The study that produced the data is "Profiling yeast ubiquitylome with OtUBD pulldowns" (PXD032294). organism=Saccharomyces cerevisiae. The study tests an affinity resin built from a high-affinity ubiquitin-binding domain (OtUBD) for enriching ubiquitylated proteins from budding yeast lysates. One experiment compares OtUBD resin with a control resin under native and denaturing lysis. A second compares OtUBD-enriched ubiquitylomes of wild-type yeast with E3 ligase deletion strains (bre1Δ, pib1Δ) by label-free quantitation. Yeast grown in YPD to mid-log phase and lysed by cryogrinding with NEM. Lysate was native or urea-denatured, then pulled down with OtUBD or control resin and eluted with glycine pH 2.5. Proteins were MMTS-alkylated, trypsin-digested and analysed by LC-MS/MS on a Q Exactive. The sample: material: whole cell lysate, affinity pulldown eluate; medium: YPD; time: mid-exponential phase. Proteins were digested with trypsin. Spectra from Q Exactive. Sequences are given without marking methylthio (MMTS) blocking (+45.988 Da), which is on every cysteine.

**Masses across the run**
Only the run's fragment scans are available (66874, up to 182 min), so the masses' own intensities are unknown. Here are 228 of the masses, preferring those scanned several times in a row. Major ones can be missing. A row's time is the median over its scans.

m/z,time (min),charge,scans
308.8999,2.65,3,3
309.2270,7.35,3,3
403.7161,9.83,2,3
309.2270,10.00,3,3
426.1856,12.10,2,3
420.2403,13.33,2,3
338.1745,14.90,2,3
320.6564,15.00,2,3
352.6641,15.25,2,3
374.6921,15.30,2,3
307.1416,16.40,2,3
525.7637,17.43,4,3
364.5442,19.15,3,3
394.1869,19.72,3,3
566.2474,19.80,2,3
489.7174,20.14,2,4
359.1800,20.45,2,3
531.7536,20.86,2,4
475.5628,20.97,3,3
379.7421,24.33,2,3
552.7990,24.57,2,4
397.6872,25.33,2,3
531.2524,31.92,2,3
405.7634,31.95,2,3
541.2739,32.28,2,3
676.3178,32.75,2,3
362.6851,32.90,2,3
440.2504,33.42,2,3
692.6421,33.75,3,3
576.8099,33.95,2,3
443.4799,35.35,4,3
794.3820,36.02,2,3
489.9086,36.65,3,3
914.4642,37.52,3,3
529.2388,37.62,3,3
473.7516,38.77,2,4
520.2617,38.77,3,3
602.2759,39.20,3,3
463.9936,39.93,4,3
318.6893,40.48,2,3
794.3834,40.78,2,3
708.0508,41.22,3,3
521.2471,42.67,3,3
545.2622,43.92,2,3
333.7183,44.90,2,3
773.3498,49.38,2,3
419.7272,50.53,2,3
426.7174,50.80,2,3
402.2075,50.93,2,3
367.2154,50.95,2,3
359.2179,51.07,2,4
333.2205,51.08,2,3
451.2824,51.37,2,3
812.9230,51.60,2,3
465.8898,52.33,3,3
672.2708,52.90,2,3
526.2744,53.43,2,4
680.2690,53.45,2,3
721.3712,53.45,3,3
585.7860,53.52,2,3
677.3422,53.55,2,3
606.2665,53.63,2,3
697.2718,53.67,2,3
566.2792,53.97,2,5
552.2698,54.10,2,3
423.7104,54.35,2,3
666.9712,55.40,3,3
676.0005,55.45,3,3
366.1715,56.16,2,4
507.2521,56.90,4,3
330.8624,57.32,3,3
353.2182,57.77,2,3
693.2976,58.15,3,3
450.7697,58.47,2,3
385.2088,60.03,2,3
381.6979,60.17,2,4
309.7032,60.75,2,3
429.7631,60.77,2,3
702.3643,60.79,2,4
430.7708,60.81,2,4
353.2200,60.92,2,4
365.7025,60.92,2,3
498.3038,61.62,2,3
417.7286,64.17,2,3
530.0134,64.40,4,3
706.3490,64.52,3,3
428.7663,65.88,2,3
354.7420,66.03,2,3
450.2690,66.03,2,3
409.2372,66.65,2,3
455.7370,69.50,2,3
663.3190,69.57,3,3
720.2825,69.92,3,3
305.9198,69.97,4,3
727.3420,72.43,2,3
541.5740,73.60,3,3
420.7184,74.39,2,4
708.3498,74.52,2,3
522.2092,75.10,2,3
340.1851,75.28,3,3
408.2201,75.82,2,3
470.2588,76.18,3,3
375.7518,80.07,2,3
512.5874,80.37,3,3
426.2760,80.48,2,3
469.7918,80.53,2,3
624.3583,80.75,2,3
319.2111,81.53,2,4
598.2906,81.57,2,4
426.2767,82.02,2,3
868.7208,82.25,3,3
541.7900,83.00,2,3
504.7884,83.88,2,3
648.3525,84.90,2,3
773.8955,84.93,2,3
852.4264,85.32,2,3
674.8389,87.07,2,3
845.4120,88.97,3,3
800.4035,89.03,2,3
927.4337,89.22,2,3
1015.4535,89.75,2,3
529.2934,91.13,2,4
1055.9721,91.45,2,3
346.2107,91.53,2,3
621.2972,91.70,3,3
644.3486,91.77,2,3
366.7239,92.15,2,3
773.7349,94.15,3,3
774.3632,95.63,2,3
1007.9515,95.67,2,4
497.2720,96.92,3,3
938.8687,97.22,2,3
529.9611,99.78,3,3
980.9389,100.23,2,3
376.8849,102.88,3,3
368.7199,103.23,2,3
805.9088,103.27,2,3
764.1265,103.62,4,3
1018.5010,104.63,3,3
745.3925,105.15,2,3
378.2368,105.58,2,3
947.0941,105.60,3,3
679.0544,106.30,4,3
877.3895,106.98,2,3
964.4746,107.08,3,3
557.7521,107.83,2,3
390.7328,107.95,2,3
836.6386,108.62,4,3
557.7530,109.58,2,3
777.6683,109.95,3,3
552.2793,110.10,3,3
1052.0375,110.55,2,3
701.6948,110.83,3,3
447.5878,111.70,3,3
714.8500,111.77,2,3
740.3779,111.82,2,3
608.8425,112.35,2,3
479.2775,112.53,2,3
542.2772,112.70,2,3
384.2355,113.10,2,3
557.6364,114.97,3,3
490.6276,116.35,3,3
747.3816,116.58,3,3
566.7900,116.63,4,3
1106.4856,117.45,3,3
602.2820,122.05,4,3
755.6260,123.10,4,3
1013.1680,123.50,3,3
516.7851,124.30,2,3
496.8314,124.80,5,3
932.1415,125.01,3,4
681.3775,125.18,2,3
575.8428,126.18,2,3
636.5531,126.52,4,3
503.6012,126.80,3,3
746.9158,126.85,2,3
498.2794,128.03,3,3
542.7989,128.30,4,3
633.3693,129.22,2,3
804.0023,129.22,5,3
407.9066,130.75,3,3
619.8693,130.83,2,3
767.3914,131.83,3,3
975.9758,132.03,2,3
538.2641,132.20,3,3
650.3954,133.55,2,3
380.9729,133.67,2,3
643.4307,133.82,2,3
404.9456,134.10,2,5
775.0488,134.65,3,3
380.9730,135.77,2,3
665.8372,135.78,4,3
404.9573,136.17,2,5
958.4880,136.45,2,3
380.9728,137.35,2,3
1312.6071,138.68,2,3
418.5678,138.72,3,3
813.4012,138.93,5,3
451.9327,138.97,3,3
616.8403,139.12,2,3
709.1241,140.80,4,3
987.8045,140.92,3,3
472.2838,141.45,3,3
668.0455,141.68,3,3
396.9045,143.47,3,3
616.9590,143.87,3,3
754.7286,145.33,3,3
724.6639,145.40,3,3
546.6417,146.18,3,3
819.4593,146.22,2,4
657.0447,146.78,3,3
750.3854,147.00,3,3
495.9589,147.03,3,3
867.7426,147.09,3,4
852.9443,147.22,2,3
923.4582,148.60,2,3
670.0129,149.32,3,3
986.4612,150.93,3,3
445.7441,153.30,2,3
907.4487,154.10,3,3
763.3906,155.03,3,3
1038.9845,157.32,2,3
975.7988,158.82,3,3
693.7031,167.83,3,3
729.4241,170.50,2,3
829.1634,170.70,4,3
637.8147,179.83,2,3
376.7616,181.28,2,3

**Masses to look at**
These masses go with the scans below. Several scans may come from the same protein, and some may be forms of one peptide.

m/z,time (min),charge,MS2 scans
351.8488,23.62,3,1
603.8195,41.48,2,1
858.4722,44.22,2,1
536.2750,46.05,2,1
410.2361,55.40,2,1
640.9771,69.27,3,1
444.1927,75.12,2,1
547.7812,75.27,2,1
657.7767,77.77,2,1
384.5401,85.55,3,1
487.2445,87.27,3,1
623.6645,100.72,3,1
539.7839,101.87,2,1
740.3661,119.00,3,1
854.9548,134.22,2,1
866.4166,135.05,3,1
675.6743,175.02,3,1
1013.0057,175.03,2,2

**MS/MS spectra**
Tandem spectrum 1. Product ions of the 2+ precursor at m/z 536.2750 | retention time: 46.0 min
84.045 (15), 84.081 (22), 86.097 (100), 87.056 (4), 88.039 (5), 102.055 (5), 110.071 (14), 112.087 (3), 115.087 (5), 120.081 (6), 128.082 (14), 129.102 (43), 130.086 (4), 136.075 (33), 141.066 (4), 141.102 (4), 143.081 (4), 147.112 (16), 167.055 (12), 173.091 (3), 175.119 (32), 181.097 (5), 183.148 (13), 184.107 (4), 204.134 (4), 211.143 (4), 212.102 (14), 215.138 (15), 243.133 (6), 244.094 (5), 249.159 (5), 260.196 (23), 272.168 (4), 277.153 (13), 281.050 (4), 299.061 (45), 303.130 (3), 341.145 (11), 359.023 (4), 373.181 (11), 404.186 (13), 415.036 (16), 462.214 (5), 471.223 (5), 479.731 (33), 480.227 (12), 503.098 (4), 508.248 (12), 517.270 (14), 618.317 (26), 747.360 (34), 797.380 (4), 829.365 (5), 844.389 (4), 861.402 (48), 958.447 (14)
Peak annotations:
84.05	immonium E-H2O
86.10	immonium L/I
87.06	immonium N
88.04	immonium D
102.06	immonium E
112.09	immonium R-NH3
175.12	y1
183.15	a2
184.11	int PN-CO
211.14	b2
212.10	int PN
215.14	int TI
244.09	int NE
341.15	int PNE
404.19	y3
479.73	y8++
517.27	y4
618.32	y5
747.36	y6
861.40	y7
958.45	y8
Best candidate: LPNETINDR
Confidence: secure

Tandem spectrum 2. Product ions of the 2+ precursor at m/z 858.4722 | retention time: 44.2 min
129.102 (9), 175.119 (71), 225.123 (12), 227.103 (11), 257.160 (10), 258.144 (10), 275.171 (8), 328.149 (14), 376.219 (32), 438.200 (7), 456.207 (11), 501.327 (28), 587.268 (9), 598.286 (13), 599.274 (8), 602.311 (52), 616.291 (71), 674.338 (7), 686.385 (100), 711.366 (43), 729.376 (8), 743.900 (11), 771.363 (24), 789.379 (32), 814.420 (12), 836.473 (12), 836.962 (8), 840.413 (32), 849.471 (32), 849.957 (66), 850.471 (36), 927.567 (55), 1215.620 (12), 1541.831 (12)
Peak annotations: -
Best candidate: no peptide assigned

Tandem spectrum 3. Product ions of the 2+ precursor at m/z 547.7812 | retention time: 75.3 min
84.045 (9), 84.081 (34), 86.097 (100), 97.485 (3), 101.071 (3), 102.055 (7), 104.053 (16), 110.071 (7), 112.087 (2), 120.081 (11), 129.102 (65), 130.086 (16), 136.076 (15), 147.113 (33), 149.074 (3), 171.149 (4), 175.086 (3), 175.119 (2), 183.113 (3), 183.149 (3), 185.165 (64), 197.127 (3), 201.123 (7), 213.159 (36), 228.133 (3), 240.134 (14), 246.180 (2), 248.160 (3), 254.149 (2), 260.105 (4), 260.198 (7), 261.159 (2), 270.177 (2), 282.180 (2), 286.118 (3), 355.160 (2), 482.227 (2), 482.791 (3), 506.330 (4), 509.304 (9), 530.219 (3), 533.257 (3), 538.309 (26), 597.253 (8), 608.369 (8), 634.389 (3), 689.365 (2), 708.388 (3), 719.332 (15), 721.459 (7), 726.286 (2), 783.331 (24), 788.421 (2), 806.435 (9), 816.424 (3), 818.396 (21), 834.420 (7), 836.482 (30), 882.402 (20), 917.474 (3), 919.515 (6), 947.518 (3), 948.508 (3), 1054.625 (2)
Peak annotations:
84.08	immonium K-NH3
86.10	immonium L/I
104.05	immonium M
129.10	y1-H2O
130.09	y1-NH3
147.11	y1
185.17	a2
213.16	b2
248.16	y2
482.23	y4
533.26	y5-CH4SO
597.25	y5
719.33	y6-CH4SO
783.33	y6
882.40	y7
917.47	y8-CH4SO
Best candidate: IVVWDM(ox)STK
Confidence: secure

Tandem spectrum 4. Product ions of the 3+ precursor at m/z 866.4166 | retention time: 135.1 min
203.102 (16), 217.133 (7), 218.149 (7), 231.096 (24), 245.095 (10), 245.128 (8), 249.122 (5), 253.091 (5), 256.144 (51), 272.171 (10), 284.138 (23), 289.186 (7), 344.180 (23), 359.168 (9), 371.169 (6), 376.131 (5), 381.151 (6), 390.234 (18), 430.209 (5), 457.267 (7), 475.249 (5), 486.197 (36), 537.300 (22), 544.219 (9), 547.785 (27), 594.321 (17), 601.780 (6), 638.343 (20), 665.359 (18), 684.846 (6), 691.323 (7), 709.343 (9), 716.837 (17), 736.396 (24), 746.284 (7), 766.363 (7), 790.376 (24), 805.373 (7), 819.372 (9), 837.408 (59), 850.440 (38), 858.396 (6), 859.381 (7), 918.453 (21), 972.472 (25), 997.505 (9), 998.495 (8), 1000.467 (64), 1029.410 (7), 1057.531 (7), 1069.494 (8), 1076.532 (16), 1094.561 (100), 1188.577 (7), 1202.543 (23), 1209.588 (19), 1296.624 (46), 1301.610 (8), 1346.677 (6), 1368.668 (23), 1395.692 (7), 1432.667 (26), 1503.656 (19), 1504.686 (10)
Peak annotations: -
Best candidate: no reliable match

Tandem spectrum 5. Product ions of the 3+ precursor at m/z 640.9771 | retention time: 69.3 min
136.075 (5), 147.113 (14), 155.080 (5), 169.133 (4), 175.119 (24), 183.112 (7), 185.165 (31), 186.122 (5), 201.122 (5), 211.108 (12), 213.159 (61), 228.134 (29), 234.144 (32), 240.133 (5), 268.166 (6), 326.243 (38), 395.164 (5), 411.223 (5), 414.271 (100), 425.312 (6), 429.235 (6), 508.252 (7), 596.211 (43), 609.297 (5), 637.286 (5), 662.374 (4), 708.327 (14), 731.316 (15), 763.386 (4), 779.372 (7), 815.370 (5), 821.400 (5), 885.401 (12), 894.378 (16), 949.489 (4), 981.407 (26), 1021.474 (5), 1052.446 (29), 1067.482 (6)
Peak annotations:
147.11	y1
234.14	y2
395.16	b4
508.25	b5
609.30	y5
637.29	b6
708.33	b7
763.39	y13++
779.37	b8
821.40	y7-CH4SO
885.40	y7
Best candidate: AGEHLEAAQKFEM(ox)IDSK selected as M+1
Confidence: secure

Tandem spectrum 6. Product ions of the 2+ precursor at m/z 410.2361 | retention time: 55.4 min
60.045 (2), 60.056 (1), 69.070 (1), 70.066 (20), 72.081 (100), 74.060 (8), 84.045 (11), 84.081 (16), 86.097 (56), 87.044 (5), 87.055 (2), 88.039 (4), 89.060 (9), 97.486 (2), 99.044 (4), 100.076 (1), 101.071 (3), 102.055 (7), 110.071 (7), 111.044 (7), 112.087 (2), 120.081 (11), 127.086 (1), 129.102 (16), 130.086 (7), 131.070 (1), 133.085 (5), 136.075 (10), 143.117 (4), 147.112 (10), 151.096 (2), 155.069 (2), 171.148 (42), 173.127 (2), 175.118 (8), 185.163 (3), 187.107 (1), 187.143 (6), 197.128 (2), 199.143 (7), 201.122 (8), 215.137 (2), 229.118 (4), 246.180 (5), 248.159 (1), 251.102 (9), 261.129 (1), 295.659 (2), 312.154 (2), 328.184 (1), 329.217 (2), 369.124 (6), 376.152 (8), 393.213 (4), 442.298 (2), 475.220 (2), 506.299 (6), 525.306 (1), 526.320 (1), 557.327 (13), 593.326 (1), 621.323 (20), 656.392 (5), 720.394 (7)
Peak annotations:
72.08	immonium V
84.08	immonium K-NH3
86.10	immonium L/I
88.04	immonium D
129.10	y1-H2O
130.09	y1-NH3
147.11	y1
171.15	a2
199.14	b2
201.12	int DI-CO
229.12	int DI
246.18	y2
328.18	int VDI
329.22	y3-CH4SO
376.15	int DIM(ox)
393.21	y3
442.30	y4-CH4SO
475.22	int VDIM(ox)
506.30	y4
557.33	y5-CH4SO
621.32	y5
656.39	y6-CH4SO
720.39	y6
Best candidate: VVDIM(ox)VK
Confidence: favoured
Runners-up: VVDLM(ox)VK - outside chance
The I/L forms fit the peaks equally well.

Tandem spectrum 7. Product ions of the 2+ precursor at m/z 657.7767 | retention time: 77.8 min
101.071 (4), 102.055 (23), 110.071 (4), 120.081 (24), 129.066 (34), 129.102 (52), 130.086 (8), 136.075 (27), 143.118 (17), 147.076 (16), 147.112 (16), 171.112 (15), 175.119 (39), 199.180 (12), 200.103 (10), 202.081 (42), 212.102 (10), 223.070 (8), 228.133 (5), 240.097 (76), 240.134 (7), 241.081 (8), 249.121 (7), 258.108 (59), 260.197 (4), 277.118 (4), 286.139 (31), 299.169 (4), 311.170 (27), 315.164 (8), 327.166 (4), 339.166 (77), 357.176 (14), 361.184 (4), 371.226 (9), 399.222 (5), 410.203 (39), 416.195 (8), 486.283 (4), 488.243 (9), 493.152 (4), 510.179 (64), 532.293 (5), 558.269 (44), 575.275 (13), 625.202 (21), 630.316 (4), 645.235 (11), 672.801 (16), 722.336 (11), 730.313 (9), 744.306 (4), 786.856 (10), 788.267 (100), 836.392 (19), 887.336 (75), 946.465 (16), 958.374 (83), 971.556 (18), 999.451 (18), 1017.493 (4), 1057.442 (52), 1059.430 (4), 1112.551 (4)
Peak annotations:
101.07	immonium Q
102.06	a1
136.08	immonium Y
143.12	int VA-CO
171.11	int VA
175.12	y1
228.13	int QV
240.10	b2-H2O
241.08	b2-NH3
258.11	b2
299.17	int QVA
339.17	b3-H2O
357.18	b3
361.18	y3
410.20	b4-H2O
493.15	y4-NH3
510.18	y4
625.20	y5
788.27	y6
887.34	y7
958.37	y8
1057.44	y9
Best candidate: EQVAVYDCGER
Confidence: secure

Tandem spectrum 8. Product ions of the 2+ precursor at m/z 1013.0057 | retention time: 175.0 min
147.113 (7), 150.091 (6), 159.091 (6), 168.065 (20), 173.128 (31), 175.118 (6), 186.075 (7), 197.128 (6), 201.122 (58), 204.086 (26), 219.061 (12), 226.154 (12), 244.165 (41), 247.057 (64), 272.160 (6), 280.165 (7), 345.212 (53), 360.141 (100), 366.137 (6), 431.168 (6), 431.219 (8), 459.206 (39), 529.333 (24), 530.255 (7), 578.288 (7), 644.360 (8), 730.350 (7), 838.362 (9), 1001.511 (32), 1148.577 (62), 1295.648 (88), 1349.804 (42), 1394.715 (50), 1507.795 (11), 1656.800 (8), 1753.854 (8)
Peak annotations:
147.11	y1
173.13	a2
201.12	b2
219.06	int PC-CO
226.15	y2-H2O
244.17	y2
247.06	int PC
272.16	b3
345.21	y3
360.14	int PCL
459.21	int PCLV
529.33	y5
644.36	y6
1001.51	y9
1148.58	y10
1295.65	y11
1394.72	y12
1507.80	y13
1656.80	y14
1753.85	y15
Best candidate: SLAPCLVFFDEIDAITPK
Confidence: secure

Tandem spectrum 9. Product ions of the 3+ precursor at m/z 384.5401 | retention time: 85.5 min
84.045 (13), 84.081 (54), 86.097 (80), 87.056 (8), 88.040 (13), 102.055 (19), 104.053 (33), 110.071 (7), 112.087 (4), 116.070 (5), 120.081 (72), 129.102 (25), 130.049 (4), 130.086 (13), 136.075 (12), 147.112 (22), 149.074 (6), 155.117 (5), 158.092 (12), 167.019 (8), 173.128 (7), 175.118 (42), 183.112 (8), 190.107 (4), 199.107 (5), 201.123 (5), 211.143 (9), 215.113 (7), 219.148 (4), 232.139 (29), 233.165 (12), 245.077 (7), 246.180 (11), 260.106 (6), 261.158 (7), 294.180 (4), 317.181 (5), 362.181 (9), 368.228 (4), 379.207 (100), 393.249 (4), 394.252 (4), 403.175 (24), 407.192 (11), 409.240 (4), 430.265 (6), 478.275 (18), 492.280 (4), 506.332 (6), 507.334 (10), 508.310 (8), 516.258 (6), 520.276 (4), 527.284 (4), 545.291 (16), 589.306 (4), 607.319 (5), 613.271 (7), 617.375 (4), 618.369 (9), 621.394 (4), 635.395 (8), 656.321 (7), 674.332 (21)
Peak annotations:
84.05	immonium E-H2O
84.08	immonium K-NH3
86.10	immonium L/I
88.04	immonium D
102.06	immonium E
112.09	immonium R-NH3
120.08	immonium F
158.09	y1-NH3
175.12	y1
190.11	y3++
199.11	b2-NH3
215.11	y2-NH3
232.14	y2
245.08	int DE
317.18	b3
362.18	y3-NH3
379.21	y3
430.27	b4
478.28	y4
527.28	b5-H2O
545.29	b5
589.31	y5-H2O
607.32	y5
656.32	b6-H2O
674.33	b6
Best candidate: KSTLDEVFGR
Confidence: secure

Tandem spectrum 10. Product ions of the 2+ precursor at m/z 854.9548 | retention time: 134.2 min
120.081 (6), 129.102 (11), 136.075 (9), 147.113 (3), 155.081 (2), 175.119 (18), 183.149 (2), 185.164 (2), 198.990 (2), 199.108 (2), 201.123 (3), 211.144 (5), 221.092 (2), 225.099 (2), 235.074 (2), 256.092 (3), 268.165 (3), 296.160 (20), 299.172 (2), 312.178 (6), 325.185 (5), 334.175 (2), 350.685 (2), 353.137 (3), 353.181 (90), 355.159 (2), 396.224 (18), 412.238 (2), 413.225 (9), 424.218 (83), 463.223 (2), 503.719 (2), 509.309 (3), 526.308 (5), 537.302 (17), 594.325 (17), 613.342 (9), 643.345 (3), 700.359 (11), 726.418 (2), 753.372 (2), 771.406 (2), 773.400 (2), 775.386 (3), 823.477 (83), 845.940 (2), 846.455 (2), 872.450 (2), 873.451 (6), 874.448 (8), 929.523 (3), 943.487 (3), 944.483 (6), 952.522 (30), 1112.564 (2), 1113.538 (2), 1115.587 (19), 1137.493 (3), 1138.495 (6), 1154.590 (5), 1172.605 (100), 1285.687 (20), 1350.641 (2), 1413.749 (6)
Peak annotations:
136.08	immonium Y
175.12	y1
183.15	int PL-CO
201.12	int LS
211.14	int PL
221.09	int GY
268.17	a3
296.16	b3
299.17	int GAIG
312.18	y2
325.19	a4
334.18	int IGY
353.18	b4
396.22	a5
413.23	y3
424.22	b5
509.31	a6
526.31	y4
537.30	b6
594.33	b7
613.34	y5
643.35	y11++
726.42	y6
823.48	y7
845.94	precursor-H2O++
952.52	y8
1115.59	y9
1154.59	y10-H2O
1172.61	y10
1285.69	y11
1413.75	y13
Best candidate: (pyro)-QLAGAIGYEPLSLTHR
Confidence: secure

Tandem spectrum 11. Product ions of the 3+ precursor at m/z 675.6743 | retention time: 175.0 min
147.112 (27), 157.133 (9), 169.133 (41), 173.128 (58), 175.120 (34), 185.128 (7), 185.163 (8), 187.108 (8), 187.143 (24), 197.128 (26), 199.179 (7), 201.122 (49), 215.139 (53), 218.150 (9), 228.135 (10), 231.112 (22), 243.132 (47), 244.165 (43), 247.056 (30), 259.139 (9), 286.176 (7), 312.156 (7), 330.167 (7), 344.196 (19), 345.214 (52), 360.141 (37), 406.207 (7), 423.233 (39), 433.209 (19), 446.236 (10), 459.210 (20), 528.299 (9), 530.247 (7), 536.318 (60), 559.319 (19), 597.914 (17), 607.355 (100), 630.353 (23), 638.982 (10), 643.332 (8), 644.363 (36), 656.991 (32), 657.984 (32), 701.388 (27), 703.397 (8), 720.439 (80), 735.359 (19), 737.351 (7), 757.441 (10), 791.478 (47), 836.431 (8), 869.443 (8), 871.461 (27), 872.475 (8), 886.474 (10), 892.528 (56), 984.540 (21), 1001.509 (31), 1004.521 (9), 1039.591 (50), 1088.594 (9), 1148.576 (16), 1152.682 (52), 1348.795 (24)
Same neutral mass as scan 8, at another charge and at about the same time. Recurring here: that scan's b2, y1, y2, y3, y6, y9 and y10.
Peak annotations:
147.11	y1
173.13	a2
201.12	b2
244.17	y2
286.18	int AIT
345.21	y3
360.14	int PCL
459.21	int PCLV
644.36	y6
757.44	y7
886.47	y8
1001.51	y9
1148.58	y10
Best candidate: SLAPCLVFFDEIDAITPK
Confidence: secure

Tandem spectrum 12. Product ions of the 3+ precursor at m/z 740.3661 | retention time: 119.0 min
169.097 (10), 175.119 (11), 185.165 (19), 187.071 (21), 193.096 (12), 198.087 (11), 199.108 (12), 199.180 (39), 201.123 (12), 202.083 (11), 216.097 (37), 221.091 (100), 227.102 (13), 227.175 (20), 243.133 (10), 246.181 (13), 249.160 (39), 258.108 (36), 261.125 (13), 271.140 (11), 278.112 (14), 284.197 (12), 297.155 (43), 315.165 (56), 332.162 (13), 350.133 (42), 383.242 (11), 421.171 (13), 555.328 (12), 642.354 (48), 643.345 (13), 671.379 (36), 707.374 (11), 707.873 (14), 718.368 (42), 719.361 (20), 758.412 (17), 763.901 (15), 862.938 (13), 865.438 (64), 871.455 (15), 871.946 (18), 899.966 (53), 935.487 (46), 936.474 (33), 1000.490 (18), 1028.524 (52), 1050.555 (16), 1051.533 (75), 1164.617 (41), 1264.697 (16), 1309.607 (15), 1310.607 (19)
Peak annotations:
193.10	a2
221.09	b2
246.18	y2
258.11	int GEA
350.13	b3
383.24	y3
421.17	b4
707.37	y12++
707.87	y12++ isotope
763.90	y13++
862.94	y15-NH3++
871.46	y15++
899.97	y16++
935.49	y17++
1028.52	y19++
Best candidate: YGEAGNTIESELRDVTTHVK
Confidence: probable

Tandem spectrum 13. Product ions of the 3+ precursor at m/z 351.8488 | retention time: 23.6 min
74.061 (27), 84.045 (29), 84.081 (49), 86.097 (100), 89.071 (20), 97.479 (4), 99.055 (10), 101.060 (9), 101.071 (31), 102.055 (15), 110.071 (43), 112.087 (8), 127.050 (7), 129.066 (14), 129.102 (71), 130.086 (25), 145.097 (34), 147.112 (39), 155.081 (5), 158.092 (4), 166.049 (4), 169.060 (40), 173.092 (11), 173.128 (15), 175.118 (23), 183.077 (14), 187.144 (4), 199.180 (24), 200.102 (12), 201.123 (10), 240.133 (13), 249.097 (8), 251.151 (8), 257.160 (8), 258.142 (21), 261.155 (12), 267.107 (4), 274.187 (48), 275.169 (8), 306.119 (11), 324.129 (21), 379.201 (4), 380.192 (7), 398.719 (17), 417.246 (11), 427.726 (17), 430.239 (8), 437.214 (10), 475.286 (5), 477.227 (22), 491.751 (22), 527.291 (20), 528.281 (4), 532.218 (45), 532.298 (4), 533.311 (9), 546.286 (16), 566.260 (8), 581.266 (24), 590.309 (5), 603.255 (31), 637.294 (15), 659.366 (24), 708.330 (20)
Peak annotations:
74.06	y1++
84.05	immonium E-H2O
84.08	immonium K-NH3
86.10	immonium L/I
101.07	a2
102.06	immonium E
110.07	immonium H
129.07	b2
129.10	y1-H2O
130.09	y1-NH3
147.11	y1
257.16	y2-H2O
258.14	y2-NH3
275.17	y2
306.12	int GEH-H2O
324.13	int GEH
380.19	int EHL
398.72	y7++
417.25	y4
437.21	int GEHL
491.75	y9++
528.28	y5-H2O
546.29	y5
637.29	b6
659.37	y6
708.33	b7
Best candidate: AGEHLEAAQK
Confidence: secure

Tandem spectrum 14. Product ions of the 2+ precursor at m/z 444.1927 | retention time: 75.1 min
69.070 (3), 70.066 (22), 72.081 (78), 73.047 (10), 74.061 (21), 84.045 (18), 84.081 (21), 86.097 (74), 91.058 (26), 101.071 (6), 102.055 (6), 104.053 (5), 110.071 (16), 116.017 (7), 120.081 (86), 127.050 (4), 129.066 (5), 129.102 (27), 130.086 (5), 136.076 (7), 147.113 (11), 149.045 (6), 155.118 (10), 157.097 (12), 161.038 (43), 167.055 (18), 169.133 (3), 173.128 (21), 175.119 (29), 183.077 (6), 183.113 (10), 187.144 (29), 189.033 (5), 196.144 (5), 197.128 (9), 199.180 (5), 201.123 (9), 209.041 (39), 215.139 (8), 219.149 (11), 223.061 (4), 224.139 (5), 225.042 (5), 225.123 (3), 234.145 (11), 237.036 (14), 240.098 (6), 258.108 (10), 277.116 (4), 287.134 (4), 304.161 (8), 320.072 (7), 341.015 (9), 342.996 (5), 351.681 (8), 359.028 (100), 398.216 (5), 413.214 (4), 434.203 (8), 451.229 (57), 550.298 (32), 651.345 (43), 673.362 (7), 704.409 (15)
Peak annotations:
72.08	immonium V
74.06	immonium T
84.05	immonium E-H2O
102.06	immonium E
120.08	immonium F
175.12	y1
209.04	a2
237.04	b2
287.13	y2-NH3
304.16	y2
320.07	b3-H2O
434.20	y3-NH3
451.23	y3
550.30	y4
651.35	y5
Best candidate: SCTVFER
Confidence: secure

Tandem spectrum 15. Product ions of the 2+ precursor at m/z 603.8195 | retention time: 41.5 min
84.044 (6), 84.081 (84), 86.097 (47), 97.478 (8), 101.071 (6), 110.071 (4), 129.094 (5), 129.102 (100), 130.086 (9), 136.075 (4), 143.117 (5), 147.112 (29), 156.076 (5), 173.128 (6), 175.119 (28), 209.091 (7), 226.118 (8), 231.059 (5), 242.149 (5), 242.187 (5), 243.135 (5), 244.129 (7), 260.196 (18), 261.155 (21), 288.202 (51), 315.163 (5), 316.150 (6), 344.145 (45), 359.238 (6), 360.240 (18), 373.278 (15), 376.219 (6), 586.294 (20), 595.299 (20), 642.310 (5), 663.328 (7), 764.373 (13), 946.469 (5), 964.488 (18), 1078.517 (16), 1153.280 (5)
Peak annotations:
84.08	immonium K-NH3
86.10	immonium L/I
129.10	y1-H2O
130.09	y1-NH3
147.11	y1
226.12	b2-NH3
244.13	y2-NH3
261.16	y2
315.16	int NSL
316.15	int SLD
595.30	precursor-NH3++
663.33	y6
764.37	y7
946.47	b9
964.49	y9
1078.52	y10
Best candidate: KNSLTSSLDNK
Confidence: secure

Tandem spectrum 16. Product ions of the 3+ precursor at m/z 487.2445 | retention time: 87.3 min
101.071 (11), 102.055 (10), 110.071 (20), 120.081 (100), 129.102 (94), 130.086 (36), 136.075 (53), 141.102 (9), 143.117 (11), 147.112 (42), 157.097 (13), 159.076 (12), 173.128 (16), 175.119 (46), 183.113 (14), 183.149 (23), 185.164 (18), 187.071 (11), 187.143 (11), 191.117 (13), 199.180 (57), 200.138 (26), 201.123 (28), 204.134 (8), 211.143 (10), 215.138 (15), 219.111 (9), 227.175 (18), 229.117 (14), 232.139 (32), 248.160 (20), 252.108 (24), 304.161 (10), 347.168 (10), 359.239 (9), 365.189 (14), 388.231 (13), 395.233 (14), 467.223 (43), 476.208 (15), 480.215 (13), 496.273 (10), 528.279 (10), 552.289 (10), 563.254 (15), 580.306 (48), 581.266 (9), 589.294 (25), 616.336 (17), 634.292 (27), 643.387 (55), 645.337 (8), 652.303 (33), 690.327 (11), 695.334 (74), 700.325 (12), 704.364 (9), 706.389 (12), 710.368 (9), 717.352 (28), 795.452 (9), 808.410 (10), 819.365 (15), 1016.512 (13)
Peak annotations:
102.06	immonium E
110.07	immonium H
136.08	immonium Y
175.12	y1
252.11	b2
304.16	y2
365.19	b3
467.22	y3
480.22	b4
563.25	b5-H2O
580.31	y4
581.27	b5
634.29	b6-H2O
652.30	b6
695.33	y5
808.41	y6
Best candidate: NHLDTAIDLYER
Confidence: secure

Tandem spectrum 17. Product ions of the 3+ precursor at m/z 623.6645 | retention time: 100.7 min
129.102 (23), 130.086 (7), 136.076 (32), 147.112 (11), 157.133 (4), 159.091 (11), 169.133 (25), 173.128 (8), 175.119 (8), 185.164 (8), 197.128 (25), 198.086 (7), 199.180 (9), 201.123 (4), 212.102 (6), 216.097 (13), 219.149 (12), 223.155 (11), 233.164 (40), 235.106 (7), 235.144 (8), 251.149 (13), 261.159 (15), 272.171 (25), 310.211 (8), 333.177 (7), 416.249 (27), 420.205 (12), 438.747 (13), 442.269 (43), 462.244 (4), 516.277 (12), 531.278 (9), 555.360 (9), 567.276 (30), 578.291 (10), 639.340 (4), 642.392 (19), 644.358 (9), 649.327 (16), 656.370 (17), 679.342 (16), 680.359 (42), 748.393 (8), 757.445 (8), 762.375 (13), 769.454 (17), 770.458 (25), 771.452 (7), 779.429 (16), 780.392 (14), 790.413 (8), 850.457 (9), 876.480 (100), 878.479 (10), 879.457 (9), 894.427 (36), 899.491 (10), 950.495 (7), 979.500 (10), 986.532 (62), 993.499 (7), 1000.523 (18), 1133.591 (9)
Peak annotations:
129.10	y1-H2O
130.09	y1-NH3
136.08	immonium Y
147.11	y1
310.21	int PVI
333.18	y3
420.21	y4
438.75	y8++
516.28	b5
567.28	y5
679.34	b6
680.36	y6
762.38	b7-H2O
779.43	y7
780.39	b7
876.48	y8
894.43	b8
993.50	b9
Best candidate: KQSTAYTNVPVIFSGEK
Confidence: secure

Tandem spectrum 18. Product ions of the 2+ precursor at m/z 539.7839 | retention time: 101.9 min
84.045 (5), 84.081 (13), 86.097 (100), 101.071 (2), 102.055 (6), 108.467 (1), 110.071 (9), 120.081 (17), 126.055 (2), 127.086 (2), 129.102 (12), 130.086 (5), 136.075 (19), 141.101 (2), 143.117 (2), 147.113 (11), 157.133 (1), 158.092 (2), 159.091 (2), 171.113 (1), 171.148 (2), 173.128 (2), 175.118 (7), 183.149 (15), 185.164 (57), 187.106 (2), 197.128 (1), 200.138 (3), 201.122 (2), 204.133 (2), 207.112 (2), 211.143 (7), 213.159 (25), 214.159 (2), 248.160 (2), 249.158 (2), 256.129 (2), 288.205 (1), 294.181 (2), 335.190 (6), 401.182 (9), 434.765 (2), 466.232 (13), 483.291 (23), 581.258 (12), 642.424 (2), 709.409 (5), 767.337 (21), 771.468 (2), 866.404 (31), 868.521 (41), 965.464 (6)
Against scan 3, the neutral mass is about 15.99 Da lighter. The peaks in common include scan 3's b2, y1 and y2. Moved by the same mass: that scan's y4 to 466.23, y5 to 581.26, y6 to 767.34, y7 to 866.40.
Peak annotations:
84.08	immonium K-NH3
86.10	immonium L/I
129.10	y1-H2O
130.09	y1-NH3
147.11	y1
159.09	immonium W
185.16	a2
213.16	b2
248.16	y2
335.19	y3
401.18	int VWD
466.23	y4
581.26	y5
767.34	y6
866.40	y7
965.46	y8
Best candidate: IVVWDMSTK
Confidence: secure

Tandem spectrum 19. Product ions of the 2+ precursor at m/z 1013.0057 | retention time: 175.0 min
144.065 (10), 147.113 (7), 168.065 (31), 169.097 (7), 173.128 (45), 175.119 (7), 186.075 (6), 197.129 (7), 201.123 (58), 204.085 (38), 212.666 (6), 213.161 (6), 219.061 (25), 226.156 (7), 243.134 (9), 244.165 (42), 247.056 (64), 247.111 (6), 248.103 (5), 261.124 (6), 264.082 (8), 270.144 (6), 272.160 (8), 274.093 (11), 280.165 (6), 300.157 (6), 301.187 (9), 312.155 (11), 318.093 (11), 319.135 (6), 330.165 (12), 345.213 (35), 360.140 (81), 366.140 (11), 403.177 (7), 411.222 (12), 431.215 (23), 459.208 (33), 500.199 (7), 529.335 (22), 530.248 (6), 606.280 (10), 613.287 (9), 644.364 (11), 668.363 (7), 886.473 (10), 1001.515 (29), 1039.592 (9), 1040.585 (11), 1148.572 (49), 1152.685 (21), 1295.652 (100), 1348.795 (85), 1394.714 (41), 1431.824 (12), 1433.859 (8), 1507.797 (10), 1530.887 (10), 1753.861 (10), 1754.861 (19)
Same precursor as scan 8 and at about the same time. The peaks in common include scan 8's y5, y6, y9, y10, y11, y12, y13 and y15.
Peak annotations:
147.11	y1
169.10	int AP
173.13	a2
201.12	b2
213.16	int LV
219.06	int PC-CO
226.16	y2-H2O
243.13	int EI
244.17	y2
247.06	int PC
272.16	b3
300.16	int IDA
318.09	int APC
345.21	y3
360.14	int PCL
459.21	int PCLV
500.20	b5-H2O
529.34	y5
606.28	int PCLVF
613.29	b6-H2O
644.36	y6
1001.52	y9
1148.57	y10
1295.65	y11
1394.71	y12
1507.80	y13
1753.86	y15
1754.86	y15 isotope
Best candidate: SLAPCLVFFDEIDAITPK
Confidence: secure

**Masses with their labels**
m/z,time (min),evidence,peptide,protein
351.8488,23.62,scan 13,AGEHLEAAQK,NUP157
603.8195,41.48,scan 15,KNSLTSSLDNK,RIX7
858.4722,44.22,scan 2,unassigned,-
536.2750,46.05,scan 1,LPNETINDR,DIS3
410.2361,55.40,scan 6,VVDIM(ox)VK (I or L uncertain),NUP157 (or a close relative)
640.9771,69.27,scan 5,AGEHLEAAQKFEM(ox)IDSK selected as M+1,NUP157
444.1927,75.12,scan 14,SCTVFER,YBR287W
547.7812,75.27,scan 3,IVVWDM(ox)STK,MAK11
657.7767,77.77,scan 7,EQVAVYDCGER,MAK11
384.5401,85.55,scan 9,KSTLDEVFGR,YHR097C
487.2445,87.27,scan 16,NHLDTAIDLYER,NUP157
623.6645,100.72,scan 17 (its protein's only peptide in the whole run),KQSTAYTNVPVIFSGEK,AIM20 (rests on one peptide)
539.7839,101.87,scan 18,IVVWDMSTK,MAK11
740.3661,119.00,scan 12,YGEAGNTIESELRDVTTHVK,NUP157
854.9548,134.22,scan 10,(pyro)-QLAGAIGYEPLSLTHR,DIS3
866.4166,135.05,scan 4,unassigned,-
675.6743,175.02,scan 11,SLAPCLVFFDEIDAITPK,RIX7
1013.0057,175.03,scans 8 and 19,SLAPCLVFFDEIDAITPK,RIX7

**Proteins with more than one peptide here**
- Scans 1 and 10: 2 peptides of Exosome complex exonuclease DIS3 (DIS3, Q08162). These scans cover residues 161-169 and 857-872 of its 1001 residues.
- Scans 3, 7 and 18: 2 peptides of Protein MAK11 (MAK11, P20484). These scans cover residues 326-345 of its 414 residues.
- Scans 5, 6, 12, 13 and 16: 5 peptides of Nucleoporin NUP157 (NUP157, P40064). These scans cover residues 62-81, 906-922, 926-937 and 950-956 of its 1391 residues. 1 of the peptides could also come from a close relative.
- Scans 8, 11, 15 and 19: 2 peptides of Ribosome biogenesis ATPase RIX7 (RIX7, Q07844). These scans cover residues 8-18 and 296-313 of its 837 residues.